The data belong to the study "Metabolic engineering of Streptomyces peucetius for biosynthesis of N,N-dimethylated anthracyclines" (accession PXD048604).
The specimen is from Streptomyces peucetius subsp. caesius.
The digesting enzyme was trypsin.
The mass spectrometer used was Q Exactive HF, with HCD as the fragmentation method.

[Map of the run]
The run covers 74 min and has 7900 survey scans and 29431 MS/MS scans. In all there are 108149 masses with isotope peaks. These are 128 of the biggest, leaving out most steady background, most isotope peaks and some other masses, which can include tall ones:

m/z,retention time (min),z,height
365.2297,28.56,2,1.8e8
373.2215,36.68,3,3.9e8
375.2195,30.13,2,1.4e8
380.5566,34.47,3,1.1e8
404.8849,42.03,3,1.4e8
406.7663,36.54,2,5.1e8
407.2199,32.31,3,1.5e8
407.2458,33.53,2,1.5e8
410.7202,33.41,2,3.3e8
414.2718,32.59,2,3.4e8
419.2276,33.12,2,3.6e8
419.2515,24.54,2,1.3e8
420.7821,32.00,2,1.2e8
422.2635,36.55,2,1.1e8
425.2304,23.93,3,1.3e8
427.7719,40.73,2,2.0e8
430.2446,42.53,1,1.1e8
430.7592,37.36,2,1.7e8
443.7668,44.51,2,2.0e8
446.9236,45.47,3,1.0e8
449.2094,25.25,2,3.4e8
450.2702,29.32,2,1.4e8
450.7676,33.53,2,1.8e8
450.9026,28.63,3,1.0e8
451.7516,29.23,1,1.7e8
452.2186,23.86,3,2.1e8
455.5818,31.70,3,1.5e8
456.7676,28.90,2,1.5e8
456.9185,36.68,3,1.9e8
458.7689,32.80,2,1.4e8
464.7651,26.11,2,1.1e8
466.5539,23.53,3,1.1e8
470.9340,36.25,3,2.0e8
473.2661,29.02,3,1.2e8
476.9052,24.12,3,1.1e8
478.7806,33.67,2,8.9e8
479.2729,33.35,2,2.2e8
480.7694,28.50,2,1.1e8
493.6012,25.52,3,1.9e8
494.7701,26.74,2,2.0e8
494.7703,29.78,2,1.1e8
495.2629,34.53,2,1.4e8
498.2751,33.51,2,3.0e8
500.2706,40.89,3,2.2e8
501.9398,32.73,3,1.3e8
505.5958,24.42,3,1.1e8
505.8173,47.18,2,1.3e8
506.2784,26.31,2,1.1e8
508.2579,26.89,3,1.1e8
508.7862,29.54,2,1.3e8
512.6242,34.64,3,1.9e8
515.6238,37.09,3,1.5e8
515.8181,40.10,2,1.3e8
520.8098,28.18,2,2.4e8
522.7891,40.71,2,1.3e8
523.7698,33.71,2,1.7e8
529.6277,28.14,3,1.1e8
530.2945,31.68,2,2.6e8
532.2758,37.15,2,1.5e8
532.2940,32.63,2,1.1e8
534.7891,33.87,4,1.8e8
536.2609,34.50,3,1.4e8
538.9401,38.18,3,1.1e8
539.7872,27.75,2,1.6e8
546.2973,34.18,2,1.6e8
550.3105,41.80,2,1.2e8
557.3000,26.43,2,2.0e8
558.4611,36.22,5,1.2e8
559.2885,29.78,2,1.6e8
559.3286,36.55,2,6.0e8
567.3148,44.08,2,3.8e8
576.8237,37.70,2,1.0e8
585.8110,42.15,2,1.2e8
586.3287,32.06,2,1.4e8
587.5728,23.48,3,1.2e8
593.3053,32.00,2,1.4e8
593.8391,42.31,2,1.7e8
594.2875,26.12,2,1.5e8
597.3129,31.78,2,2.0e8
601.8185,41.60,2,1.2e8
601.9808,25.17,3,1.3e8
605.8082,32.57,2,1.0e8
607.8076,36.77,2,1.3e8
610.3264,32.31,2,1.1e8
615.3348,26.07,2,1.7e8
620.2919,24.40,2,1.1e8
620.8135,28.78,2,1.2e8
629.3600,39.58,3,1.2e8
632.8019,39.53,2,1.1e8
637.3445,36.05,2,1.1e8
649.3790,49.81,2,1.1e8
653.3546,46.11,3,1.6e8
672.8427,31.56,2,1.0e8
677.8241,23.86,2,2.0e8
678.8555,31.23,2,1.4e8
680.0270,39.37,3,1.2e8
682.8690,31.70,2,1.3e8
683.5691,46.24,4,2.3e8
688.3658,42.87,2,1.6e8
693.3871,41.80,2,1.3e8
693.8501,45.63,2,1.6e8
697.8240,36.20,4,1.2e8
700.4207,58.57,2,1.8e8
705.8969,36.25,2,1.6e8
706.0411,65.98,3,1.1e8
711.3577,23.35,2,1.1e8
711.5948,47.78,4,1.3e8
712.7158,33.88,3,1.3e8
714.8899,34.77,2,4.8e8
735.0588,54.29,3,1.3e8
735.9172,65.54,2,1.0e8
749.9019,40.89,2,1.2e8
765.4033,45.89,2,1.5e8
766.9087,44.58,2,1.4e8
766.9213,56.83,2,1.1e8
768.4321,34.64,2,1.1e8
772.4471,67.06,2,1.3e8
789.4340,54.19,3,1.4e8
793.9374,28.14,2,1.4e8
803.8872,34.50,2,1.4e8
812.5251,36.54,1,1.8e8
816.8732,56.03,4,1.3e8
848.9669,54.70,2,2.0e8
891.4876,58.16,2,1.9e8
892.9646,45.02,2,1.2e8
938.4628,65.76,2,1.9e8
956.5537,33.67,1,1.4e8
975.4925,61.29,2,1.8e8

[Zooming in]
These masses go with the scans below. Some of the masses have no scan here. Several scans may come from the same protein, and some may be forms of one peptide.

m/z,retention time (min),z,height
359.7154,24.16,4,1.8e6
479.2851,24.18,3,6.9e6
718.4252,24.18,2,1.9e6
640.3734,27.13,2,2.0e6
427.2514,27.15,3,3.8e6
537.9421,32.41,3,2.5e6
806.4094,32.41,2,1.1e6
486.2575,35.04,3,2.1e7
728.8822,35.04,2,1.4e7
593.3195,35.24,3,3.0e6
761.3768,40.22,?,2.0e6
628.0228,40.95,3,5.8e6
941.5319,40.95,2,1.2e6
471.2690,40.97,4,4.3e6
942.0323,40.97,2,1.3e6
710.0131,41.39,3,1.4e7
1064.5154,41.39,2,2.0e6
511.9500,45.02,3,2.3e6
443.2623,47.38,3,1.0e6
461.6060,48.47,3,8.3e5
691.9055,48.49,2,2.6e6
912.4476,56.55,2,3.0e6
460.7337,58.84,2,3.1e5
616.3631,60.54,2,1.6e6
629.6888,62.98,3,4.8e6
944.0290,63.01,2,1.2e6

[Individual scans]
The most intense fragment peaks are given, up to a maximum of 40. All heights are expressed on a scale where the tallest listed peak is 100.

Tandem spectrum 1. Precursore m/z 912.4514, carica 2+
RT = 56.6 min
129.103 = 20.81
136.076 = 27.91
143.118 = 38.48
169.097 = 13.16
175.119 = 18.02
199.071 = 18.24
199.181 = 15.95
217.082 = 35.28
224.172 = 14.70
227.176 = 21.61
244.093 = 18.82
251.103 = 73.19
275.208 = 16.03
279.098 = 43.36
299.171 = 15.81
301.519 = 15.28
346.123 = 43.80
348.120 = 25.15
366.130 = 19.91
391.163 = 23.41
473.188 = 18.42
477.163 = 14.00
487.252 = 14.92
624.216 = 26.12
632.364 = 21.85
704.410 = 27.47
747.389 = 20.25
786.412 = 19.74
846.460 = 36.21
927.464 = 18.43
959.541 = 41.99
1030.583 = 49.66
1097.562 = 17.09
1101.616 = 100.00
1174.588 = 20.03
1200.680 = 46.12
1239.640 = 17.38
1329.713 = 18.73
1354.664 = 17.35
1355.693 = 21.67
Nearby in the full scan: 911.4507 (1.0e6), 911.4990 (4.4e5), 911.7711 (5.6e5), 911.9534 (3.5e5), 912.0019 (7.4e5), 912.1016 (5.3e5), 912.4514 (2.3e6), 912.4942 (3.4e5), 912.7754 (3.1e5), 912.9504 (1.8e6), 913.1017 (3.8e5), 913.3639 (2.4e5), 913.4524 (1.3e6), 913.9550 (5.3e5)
Identified fragments:
y2 +KK	275.208
y5 +EEV	632.364
y6 +D	747.389
y7 +V	846.460
y8 +L	959.541
y9 +A	1030.583
y10 +A	1101.616
y11 +V	1200.680
b2 +DY	279.098
b3 +S	366.130
b5 +EE	624.216
y1-H2O	129.103
b3-H2O	348.120
b4-H2O	477.163
a2	251.103
int(SE-H2O)	199.071
int(SE)	217.082
int(SEE)	346.123
int(VDEE)	473.188
imm Y	136.076
Plausible peptides:
1. DYSEEVAALVDEEVKK | confident

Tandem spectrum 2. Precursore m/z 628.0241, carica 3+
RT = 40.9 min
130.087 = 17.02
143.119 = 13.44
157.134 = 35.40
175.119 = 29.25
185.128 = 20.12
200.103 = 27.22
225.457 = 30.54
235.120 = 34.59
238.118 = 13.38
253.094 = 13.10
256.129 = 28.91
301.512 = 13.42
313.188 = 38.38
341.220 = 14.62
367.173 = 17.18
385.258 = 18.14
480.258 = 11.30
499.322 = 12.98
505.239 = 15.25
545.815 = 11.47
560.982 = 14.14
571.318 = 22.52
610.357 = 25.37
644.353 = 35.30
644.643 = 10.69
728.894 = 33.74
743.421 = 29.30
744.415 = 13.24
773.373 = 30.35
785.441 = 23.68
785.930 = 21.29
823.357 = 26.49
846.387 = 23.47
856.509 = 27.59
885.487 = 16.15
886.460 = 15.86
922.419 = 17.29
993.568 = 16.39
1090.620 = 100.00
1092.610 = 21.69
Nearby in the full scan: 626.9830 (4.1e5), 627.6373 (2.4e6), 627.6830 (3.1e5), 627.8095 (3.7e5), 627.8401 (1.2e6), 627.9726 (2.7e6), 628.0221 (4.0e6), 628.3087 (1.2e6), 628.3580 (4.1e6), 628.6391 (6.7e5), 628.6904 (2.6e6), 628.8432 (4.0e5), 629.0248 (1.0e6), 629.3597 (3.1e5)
Identified fragments:
y1 +R	175.119
y3 +PI	385.258
y5 +C[Carbamidomethyl]V	644.353
y6 +V	743.421
y7 +L	856.509
y8 +H	993.568
y9 +P	1090.620
y9++	545.815
y13++	728.894
y14++ +L	785.441
b2 +IA	185.128
b3 +Q	313.188
a2	157.134
int(AQ)	200.103
int(HP)	235.120
int(AASH)	367.173
Plausible peptides:
1. IAQLAASHPHLVC[Carbamidomethyl]VPIR | confident

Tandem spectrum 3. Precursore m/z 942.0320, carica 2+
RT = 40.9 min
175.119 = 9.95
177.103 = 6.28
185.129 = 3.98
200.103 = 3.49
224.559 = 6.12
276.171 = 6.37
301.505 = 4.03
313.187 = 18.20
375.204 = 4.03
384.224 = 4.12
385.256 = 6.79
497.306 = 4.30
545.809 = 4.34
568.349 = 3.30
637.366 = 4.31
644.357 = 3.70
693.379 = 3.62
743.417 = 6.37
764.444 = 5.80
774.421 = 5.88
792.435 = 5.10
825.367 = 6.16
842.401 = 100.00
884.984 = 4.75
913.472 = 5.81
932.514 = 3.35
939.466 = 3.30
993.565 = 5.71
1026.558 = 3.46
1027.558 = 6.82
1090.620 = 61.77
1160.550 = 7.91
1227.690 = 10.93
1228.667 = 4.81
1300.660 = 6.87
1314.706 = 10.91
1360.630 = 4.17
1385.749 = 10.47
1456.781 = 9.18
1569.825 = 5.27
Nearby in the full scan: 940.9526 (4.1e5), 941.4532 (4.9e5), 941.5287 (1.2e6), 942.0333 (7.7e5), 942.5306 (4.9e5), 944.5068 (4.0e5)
Identified fragments:
y1 +R	175.119
y3 +PI	385.256
y5 +C[Carbamidomethyl]V	644.357
y6 +V	743.417
y8 +HL	993.565
y9 +P	1090.620
y9++	545.809
y10 +H	1227.690
y11 +S	1314.706
y12 +A	1385.749
y12++	693.379
y13 +A	1456.781
y16++ +AQL	884.984
b2 +IA	185.129
b3 +Q	313.187
b5 +LA	497.306
b6 +A	568.349
b8 +SH	792.435
b10 +PH	1026.558
b7-H2O	637.366
b8-H2O	774.421
a8	764.444
prec-H2O++	932.514
int(AQ)	200.103
int(AQLA)	384.224
b10 isotope	1027.558
Plausible peptides:
1. IAQLAASHPHLVC[Carbamidomethyl]VPIR as its M+1 isotope | confident

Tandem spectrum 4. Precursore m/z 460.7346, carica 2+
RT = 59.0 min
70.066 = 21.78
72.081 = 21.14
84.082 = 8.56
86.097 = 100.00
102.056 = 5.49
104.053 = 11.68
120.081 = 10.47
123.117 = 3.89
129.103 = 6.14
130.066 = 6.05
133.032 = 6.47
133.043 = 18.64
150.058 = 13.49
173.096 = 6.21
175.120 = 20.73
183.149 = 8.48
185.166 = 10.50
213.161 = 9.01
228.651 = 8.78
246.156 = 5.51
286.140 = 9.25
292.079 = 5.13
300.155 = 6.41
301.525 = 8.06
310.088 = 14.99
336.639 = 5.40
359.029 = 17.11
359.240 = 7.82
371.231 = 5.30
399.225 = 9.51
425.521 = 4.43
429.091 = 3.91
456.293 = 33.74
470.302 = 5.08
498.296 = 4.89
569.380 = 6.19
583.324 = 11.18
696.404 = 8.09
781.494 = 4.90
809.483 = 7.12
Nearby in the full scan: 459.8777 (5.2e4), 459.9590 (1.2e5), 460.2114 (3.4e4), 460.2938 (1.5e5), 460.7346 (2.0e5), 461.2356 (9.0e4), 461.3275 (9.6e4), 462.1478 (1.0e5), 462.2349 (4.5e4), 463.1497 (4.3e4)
Identified fragments:
y1 +M	150.058
y2 +C[Carbamidomethyl]	310.088
b2 +VL	213.161
b4 +AD	399.225
b5 +V	498.296
y2-H2O	292.079
a2	185.166
a4	371.231
a5	470.302
int(ADV)	286.140
int(LAD)	300.155
imm V	72.081
imm L/I	86.097
imm M	104.053
imm C(cam)	133.043
Plausible peptides:
1. VLADVLC[Carbamidomethyl]M | confident

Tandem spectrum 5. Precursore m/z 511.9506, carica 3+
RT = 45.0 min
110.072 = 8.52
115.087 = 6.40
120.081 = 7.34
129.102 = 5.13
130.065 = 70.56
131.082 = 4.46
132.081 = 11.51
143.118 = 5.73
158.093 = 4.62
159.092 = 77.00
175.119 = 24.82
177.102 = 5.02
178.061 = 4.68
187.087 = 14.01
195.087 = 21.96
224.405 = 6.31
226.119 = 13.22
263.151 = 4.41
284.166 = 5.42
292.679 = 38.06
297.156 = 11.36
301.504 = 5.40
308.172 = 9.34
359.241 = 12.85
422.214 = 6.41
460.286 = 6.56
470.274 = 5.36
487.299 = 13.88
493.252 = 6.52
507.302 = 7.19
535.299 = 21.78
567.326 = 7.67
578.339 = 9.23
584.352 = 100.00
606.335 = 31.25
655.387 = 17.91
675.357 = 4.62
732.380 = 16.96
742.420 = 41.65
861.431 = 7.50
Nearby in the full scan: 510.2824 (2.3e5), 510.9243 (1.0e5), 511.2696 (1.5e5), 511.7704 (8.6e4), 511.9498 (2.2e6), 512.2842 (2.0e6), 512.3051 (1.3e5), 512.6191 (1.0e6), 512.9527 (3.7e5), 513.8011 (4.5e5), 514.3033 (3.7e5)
Identified fragments:
y1 +R	175.119
y3 +AI	359.241
y4 +Q	487.299
y5 +P	584.352
y5++	292.679
y6 +A	655.387
y7 +S	742.420
b2 +GH	195.087
b3 +L	308.172
b5 +GG	422.214
b6 +L	535.299
b7 +A	606.335
y1-NH3	158.093
y4-NH3	470.274
y5-NH3	567.326
y5-NH3++	284.166
b9-H2O	861.431
a6	507.302
a7	578.339
int(PQ)	226.119
int(APQ)	297.156
imm H	110.072
imm W	159.092
Plausible peptides:
1. GHLGGLAWSAPQAIR | confident

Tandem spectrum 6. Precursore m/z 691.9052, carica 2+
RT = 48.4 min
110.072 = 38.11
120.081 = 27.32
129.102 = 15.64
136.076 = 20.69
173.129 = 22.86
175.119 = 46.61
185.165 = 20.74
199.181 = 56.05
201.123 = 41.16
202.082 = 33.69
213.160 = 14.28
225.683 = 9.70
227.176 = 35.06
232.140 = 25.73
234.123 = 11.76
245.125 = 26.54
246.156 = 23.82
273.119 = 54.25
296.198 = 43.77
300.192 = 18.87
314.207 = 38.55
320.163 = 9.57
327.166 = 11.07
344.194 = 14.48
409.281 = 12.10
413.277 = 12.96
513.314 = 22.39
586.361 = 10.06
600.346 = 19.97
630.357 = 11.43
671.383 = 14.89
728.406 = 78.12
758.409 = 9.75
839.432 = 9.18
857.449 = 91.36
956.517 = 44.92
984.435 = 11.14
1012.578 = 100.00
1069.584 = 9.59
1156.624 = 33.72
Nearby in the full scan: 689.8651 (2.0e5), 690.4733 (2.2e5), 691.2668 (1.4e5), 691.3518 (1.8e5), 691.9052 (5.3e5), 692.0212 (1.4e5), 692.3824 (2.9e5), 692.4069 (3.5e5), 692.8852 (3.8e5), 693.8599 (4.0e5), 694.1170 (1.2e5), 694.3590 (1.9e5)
Identified fragments:
y1 +R	175.119
y4 +PQL	513.314
y5 +S	600.346
y6 +A	671.383
y7 +G	728.406
y8 +E	857.449
y9 +V	956.517
y11 +SL	1156.624
b2 +LI	227.176
b3 +S	314.207
y8-H2O	839.432
b3-H2O	296.198
b4-H2O	409.281
a2	199.181
int(IS-CO)	173.129
int(LV-CO)	185.165
int(IS)	201.123
int(LV)	213.160
int(SLV)	300.192
int(ISLV)	413.277
Plausible peptides:
1. LISLVEGASPQLR | confident

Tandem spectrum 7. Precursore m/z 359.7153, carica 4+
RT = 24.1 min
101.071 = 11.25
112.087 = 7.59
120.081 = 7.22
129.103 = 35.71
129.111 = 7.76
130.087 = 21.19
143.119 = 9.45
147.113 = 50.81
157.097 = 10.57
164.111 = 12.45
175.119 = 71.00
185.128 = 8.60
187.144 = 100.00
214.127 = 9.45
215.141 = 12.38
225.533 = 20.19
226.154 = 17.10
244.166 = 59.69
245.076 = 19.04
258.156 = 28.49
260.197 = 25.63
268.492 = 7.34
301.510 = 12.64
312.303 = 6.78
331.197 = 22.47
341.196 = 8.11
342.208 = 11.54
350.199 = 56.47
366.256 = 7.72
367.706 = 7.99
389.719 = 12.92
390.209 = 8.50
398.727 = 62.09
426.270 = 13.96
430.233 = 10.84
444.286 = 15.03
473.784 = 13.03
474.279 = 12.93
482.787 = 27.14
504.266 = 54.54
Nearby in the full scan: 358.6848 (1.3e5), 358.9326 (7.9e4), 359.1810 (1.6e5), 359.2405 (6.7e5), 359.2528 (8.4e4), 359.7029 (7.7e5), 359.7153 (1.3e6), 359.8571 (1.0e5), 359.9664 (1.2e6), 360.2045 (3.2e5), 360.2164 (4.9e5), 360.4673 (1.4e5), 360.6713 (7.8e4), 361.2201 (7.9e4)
Identified fragments:
y1 +K	147.113
y2 +P	244.166
y3 +S	331.197
y4 +L	444.286
b2 +RT	258.156
b6++	350.199
b7++ +P	398.727
y1-H2O	129.103
y1-NH3	130.087
y2-H2O	226.154
y3-H2O++	157.097
y4-H2O	426.270
b6-H2O++	341.196
b7-H2O++	389.719
b7-NH3++	390.209
a1	129.111
imm R-NH3	112.087
Plausible peptides:
1. RTPSTRPPVLSPK | confident

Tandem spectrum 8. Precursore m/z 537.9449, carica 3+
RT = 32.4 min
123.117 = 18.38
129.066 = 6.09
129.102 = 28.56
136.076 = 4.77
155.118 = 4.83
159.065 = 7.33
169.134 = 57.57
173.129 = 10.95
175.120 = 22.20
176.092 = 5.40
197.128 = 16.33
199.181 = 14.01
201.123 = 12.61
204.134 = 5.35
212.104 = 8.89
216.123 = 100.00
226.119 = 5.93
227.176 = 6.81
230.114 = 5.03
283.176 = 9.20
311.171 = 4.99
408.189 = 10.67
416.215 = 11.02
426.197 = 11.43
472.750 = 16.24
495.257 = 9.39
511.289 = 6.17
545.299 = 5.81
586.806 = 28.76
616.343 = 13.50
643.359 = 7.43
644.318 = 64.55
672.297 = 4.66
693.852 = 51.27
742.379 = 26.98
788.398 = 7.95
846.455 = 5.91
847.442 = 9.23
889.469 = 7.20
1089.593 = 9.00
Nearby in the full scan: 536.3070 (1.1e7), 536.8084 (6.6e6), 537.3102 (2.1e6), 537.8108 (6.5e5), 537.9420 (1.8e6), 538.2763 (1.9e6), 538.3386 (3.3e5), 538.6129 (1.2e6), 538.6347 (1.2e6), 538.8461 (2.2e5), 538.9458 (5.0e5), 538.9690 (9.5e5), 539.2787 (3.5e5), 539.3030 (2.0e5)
Identified fragments:
y1 +R	175.120
y5	616.343
y7 +GD	788.398
y8++ +R	472.750
y10++ +LD	586.806
y11++ +D	644.318
y12++ +V	693.852
y13++ +P	742.379
y13+++	495.257
b2 +GA	129.066
b3 +P	226.119
Plausible peptides:
1. GAPVDLDRGDLAQER | confident

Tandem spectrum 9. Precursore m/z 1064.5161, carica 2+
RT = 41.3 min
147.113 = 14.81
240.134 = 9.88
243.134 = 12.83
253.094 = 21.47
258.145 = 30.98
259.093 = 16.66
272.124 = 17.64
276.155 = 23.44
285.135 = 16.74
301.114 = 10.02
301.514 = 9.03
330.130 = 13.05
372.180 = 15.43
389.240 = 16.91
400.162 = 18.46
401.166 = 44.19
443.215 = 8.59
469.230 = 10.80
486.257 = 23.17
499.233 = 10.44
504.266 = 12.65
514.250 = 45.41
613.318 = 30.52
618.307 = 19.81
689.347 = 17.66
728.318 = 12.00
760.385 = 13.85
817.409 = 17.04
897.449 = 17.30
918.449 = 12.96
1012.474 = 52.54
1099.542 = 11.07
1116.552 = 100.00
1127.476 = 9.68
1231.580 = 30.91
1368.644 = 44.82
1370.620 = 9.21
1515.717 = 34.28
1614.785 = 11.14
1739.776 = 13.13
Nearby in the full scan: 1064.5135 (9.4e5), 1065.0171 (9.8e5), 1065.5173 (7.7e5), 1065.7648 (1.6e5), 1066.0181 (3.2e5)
Identified fragments:
y1 +K	147.113
y2 +E	276.155
y3 +I	389.240
y4 +D	504.266
y5 +N	618.307
y6 +A	689.347
y8 +GA	817.409
y9 +T	918.449
y11 +PT	1116.552
y12 +D	1231.580
y14 +FH	1515.717
y15 +V	1614.785
b3 +AAE	272.124
b4 +E	401.166
b5 +L	514.250
b6 +V	613.318
b7 +F	760.385
b8 +H	897.449
b9 +D	1012.474
b13	1368.644
b17	1739.776
y2-H2O	258.145
y4-H2O	486.257
int(EL)	243.134
int(HD)	253.094
int(EE)	259.093
int(FH)	285.135
int(AND)	301.114
int(AEE)	330.130
int(FHD)	400.162
int(AEEL)	443.215
int(VFHD)	499.233
Plausible peptides:
1. AAEELVFHDPTTGAANDIEK | confident

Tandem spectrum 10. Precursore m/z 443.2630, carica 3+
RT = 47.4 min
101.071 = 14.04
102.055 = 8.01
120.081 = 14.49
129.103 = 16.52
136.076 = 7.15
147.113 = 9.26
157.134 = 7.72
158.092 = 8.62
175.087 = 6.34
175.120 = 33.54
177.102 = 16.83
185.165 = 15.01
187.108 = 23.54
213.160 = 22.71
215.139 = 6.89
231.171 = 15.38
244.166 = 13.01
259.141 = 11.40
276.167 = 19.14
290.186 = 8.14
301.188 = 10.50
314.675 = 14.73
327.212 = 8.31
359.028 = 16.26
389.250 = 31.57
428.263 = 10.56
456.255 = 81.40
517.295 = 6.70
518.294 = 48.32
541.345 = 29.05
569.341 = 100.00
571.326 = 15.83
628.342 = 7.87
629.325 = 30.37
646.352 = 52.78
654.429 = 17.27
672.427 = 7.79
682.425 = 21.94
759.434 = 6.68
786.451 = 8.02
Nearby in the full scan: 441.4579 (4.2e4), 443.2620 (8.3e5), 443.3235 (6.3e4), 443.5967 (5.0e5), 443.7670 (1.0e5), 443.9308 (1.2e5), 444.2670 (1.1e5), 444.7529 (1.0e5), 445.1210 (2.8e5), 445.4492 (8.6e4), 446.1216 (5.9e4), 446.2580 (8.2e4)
Identified fragments: -
Plausible peptides: not identified

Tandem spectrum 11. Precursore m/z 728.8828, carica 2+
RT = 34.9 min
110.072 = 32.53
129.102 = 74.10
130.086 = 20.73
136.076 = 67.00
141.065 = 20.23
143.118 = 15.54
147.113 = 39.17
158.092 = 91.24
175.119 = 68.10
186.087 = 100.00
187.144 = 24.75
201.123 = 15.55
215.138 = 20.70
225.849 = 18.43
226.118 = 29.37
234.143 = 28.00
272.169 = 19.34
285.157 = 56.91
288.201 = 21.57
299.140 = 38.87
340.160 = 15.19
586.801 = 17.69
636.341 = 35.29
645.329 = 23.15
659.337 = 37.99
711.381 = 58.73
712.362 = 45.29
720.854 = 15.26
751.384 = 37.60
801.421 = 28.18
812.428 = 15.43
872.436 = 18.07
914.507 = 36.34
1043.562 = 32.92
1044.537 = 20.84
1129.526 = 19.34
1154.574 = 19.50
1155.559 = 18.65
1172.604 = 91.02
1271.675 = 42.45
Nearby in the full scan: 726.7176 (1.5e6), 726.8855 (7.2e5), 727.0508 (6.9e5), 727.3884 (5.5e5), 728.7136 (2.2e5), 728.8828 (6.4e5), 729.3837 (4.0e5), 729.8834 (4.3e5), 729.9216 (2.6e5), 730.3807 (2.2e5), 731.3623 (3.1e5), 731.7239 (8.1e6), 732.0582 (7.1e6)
Identified fragments:
y1 +K	147.113
y2 +S	234.143
y5 +PWQ	645.329
y7 +IR	914.507
y8 +E	1043.562
y9 +E	1172.604
y9++	586.801
y10 +V	1271.675
y10++	636.341
b2 +NA	186.087
b3 +V	285.157
b7	812.428
y1-H2O	129.102
y1-NH3	130.086
y9-H2O	1154.574
y9-NH3	1155.559
a2	158.092
Plausible peptides:
1. NAVEEIRPWQSK | confident

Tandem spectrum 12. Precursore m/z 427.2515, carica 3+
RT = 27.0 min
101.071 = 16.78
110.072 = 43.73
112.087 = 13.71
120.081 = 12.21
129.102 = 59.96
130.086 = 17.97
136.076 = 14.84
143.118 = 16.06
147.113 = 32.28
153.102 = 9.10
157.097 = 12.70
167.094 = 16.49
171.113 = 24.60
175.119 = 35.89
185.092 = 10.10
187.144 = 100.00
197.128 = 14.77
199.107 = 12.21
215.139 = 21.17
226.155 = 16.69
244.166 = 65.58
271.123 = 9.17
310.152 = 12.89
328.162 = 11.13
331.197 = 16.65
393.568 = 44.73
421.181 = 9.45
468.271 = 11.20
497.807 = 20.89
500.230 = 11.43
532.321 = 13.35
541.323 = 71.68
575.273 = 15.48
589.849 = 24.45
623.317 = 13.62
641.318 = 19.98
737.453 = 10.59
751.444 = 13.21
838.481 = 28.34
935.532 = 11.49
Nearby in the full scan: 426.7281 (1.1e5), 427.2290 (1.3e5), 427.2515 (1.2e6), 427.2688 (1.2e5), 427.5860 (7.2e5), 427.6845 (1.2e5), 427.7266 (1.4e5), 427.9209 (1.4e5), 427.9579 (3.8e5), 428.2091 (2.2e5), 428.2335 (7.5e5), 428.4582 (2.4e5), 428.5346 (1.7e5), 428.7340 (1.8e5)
Against scan 7, this peptide measures about 156.10 Da lighter. Shared peaks include scan 7's y1, y2 and y3.
Identified fragments:
y1 +K	147.113
y2 +P	244.166
y3 +S	331.197
y7	737.453
y9++ +TR	497.807
y10++ +S	541.323
y11++ +P	589.849
y11+++	393.568
b2 +TP	199.107
y1-H2O	129.102
y1-NH3	130.086
y2-H2O	226.155
y3-H2O++	157.097
y10-H2O++	532.321
b6-NH3	623.317
a2	171.113
imm R-NH3	112.087
Plausible peptides:
1. TPSTRPPVLSPK | confident

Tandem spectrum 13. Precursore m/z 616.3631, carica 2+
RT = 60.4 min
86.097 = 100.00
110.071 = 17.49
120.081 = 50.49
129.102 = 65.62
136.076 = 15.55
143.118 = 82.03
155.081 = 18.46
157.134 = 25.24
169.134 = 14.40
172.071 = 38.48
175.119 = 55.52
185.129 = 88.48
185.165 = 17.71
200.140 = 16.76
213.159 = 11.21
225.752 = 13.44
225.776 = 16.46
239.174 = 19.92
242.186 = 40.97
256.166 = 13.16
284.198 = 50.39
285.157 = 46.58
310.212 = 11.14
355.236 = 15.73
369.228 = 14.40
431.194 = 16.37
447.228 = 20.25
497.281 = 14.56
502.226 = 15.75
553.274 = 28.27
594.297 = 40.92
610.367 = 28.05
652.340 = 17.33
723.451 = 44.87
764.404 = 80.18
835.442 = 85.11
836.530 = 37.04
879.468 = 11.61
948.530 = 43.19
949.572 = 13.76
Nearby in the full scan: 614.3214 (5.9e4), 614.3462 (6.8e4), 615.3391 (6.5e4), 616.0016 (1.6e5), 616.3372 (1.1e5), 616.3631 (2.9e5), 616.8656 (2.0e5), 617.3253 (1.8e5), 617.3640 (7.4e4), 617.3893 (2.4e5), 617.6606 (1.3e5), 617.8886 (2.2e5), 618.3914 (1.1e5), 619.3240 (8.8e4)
Identified fragments:
y1 +R	175.119
y4 +GSQ	447.228
y5 +F	594.297
y7 +GI	764.404
y8 +A	835.442
y9 +L	948.530
b2 +LA	185.129
b3 +V	284.198
a2	157.134
int(VL-CO)	185.165
int(VL)	213.159
int(AVLA)	355.236
imm L/I	86.097
imm F	120.081
Plausible peptides:
1. LAVLAGIFGSQR | confident

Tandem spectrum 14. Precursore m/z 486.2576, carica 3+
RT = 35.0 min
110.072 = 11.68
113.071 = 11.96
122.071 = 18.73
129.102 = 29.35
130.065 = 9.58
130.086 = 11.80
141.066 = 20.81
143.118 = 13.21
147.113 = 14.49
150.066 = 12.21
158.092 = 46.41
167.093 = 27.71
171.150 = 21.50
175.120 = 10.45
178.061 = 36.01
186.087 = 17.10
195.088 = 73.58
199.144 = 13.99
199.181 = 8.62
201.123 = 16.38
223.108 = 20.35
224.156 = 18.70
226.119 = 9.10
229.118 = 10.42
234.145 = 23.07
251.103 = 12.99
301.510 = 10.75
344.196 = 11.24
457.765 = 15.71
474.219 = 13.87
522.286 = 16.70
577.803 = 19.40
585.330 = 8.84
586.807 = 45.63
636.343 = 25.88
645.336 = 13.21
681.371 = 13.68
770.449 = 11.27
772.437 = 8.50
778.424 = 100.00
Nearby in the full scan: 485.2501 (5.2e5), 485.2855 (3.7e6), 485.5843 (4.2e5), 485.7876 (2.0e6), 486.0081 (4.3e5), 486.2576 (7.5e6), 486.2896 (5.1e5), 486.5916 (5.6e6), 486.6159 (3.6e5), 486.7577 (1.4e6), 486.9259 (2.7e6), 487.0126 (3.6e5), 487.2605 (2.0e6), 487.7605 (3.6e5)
Same neutral mass as scan 11, at another charge and at about the same time. Recurring here: scan 11's b2, y1, y2, y5, y9++ and y10++.
Identified fragments:
y1 +K	147.113
y2 +S	234.145
y5 +PWQ	645.336
y7++ +IR	457.765
y8++ +E	522.286
y9++ +E	586.807
y10++ +V	636.343
b2 +NA	186.087
y1-H2O	129.102
y1-NH3	130.086
y3-H2O	344.196
y9-H2O++	577.803
a2	158.092
Plausible peptides:
1. NAVEEIRPWQSK | confident

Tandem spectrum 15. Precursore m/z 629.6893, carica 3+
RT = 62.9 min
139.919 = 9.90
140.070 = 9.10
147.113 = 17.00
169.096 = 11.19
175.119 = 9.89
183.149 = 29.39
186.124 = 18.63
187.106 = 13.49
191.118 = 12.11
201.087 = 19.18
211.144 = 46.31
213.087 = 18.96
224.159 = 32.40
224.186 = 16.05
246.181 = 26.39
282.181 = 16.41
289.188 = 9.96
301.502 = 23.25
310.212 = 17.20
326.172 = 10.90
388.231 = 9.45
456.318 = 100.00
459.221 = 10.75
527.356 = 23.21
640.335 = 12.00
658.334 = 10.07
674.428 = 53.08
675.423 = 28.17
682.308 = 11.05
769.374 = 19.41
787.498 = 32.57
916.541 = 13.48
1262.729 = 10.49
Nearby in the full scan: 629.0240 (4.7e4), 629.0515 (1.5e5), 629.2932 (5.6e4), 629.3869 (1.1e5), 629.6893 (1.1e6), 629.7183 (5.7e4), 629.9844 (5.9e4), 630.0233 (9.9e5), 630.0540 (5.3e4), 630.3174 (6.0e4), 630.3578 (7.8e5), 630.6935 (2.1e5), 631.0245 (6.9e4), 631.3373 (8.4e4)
Identified fragments:
y1 +K	147.113
y2 +V	246.181
y4 +PI	456.318
y5 +A	527.356
y6 +F	674.428
y7 +I	787.498
y8 +E	916.541
b6	658.334
b2-H2O	213.087
b3-H2O	326.172
b6-H2O	640.335
b7-H2O	769.374
int(AP)	169.096
int(PI-CO)	183.149
int(GK)	186.124
int(AE)	201.087
int(PI)	211.144
int(API)	282.181
int(PIV)	310.212
Plausible peptides:
1. ETLGKEEIAEIFAPIVK | confident

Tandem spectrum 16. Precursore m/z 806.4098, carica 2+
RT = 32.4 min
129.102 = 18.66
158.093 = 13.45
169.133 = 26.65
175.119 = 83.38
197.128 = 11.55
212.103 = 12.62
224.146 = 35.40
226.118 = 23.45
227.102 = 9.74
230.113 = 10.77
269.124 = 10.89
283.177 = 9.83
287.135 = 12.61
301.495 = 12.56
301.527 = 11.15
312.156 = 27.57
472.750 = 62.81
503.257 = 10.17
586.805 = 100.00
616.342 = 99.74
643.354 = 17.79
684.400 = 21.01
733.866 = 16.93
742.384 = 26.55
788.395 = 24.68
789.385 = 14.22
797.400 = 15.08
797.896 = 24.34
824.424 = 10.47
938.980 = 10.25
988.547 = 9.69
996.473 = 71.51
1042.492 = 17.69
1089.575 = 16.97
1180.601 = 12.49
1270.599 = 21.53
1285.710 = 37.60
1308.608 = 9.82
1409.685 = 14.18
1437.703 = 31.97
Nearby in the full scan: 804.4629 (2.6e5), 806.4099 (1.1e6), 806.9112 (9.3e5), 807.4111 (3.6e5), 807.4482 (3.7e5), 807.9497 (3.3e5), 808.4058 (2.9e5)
The same neutral mass as scan 8, in a different charge state and at about the same time. Shared peaks include that scan's b3, y1, y5, y7, y8++, y10++ and y13++.
Identified fragments:
y1 +R	175.119
y4 +AQE	503.257
y5 +L	616.342
y7 +GD	788.395
y8++ +R	472.750
y10++ +LD	586.805
y13++ +PVD	742.384
b3 +GAP	226.118
b8	824.424
b10 +GD	996.473
b12 +LA	1180.601
b14 +QE	1437.703
y1-NH3	158.093
y2-NH3	287.135
y9-NH3	1042.492
y11-NH3	1270.599
y13-NH3++	733.866
prec-H2O++	797.400
prec-NH3++	797.896
int(PV-CO)	169.133
int(PV)	197.128
int(PVD)	312.156
Plausible peptides:
1. GAPVDLDRGDLAQER | confident

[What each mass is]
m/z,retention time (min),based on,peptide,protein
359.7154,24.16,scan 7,RTPSTRPPVLSPK,ftsH
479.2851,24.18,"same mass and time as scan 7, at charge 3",RTPSTRPPVLSPK,ftsH
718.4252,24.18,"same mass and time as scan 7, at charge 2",RTPSTRPPVLSPK,ftsH
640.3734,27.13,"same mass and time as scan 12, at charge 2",TPSTRPPVLSPK,ftsH
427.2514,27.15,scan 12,TPSTRPPVLSPK,ftsH
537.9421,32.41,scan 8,GAPVDLDRGDLAQER,ROK family protein (A0ABY6IE00)
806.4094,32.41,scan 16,GAPVDLDRGDLAQER,ROK family protein (A0ABY6IE00)
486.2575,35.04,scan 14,NAVEEIRPWQSK,-
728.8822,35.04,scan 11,NAVEEIRPWQSK,-
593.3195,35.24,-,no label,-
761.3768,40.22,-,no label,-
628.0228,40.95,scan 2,IAQLAASHPHLVC[Carbamidomethyl]VPIR,-
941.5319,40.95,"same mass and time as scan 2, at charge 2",IAQLAASHPHLVC[Carbamidomethyl]VPIR,-
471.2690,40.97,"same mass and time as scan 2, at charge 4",IAQLAASHPHLVC[Carbamidomethyl]VPIR,-
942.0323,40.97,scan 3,IAQLAASHPHLVC[Carbamidomethyl]VPIR as its M+1 isotope,-
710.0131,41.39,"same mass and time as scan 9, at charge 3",AAEELVFHDPTTGAANDIEK,ftsH
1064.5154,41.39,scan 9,AAEELVFHDPTTGAANDIEK,ftsH
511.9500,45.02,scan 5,GHLGGLAWSAPQAIR,meaB
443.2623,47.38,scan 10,no label,-
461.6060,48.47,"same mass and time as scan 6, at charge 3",LISLVEGASPQLR,meaB
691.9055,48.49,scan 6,LISLVEGASPQLR,meaB
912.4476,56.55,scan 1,DYSEEVAALVDEEVKK,ftsH
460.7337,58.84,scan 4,VLADVLC[Carbamidomethyl]M,-
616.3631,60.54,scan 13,LAVLAGIFGSQR,-
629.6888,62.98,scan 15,ETLGKEEIAEIFAPIVK,ftsH
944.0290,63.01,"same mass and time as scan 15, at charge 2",ETLGKEEIAEIFAPIVK,ftsH

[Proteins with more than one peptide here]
- Scans 1, 7, 9, 12 and 15: 5 peptides of ATP-dependent zinc metalloprotease FtsH (ftsH, A0ABY6I9C2). These scans cover residues 493-512, 553-568, 599-615 and 628-640 of its 677 residues.
- Scans 5 and 6: 2 peptides of Methylmalonyl Co-A mutase-associated GTPase MeaB (meaB, A0ABY6II47). These scans cover residues 22-34 and 119-133 of its 318 residues.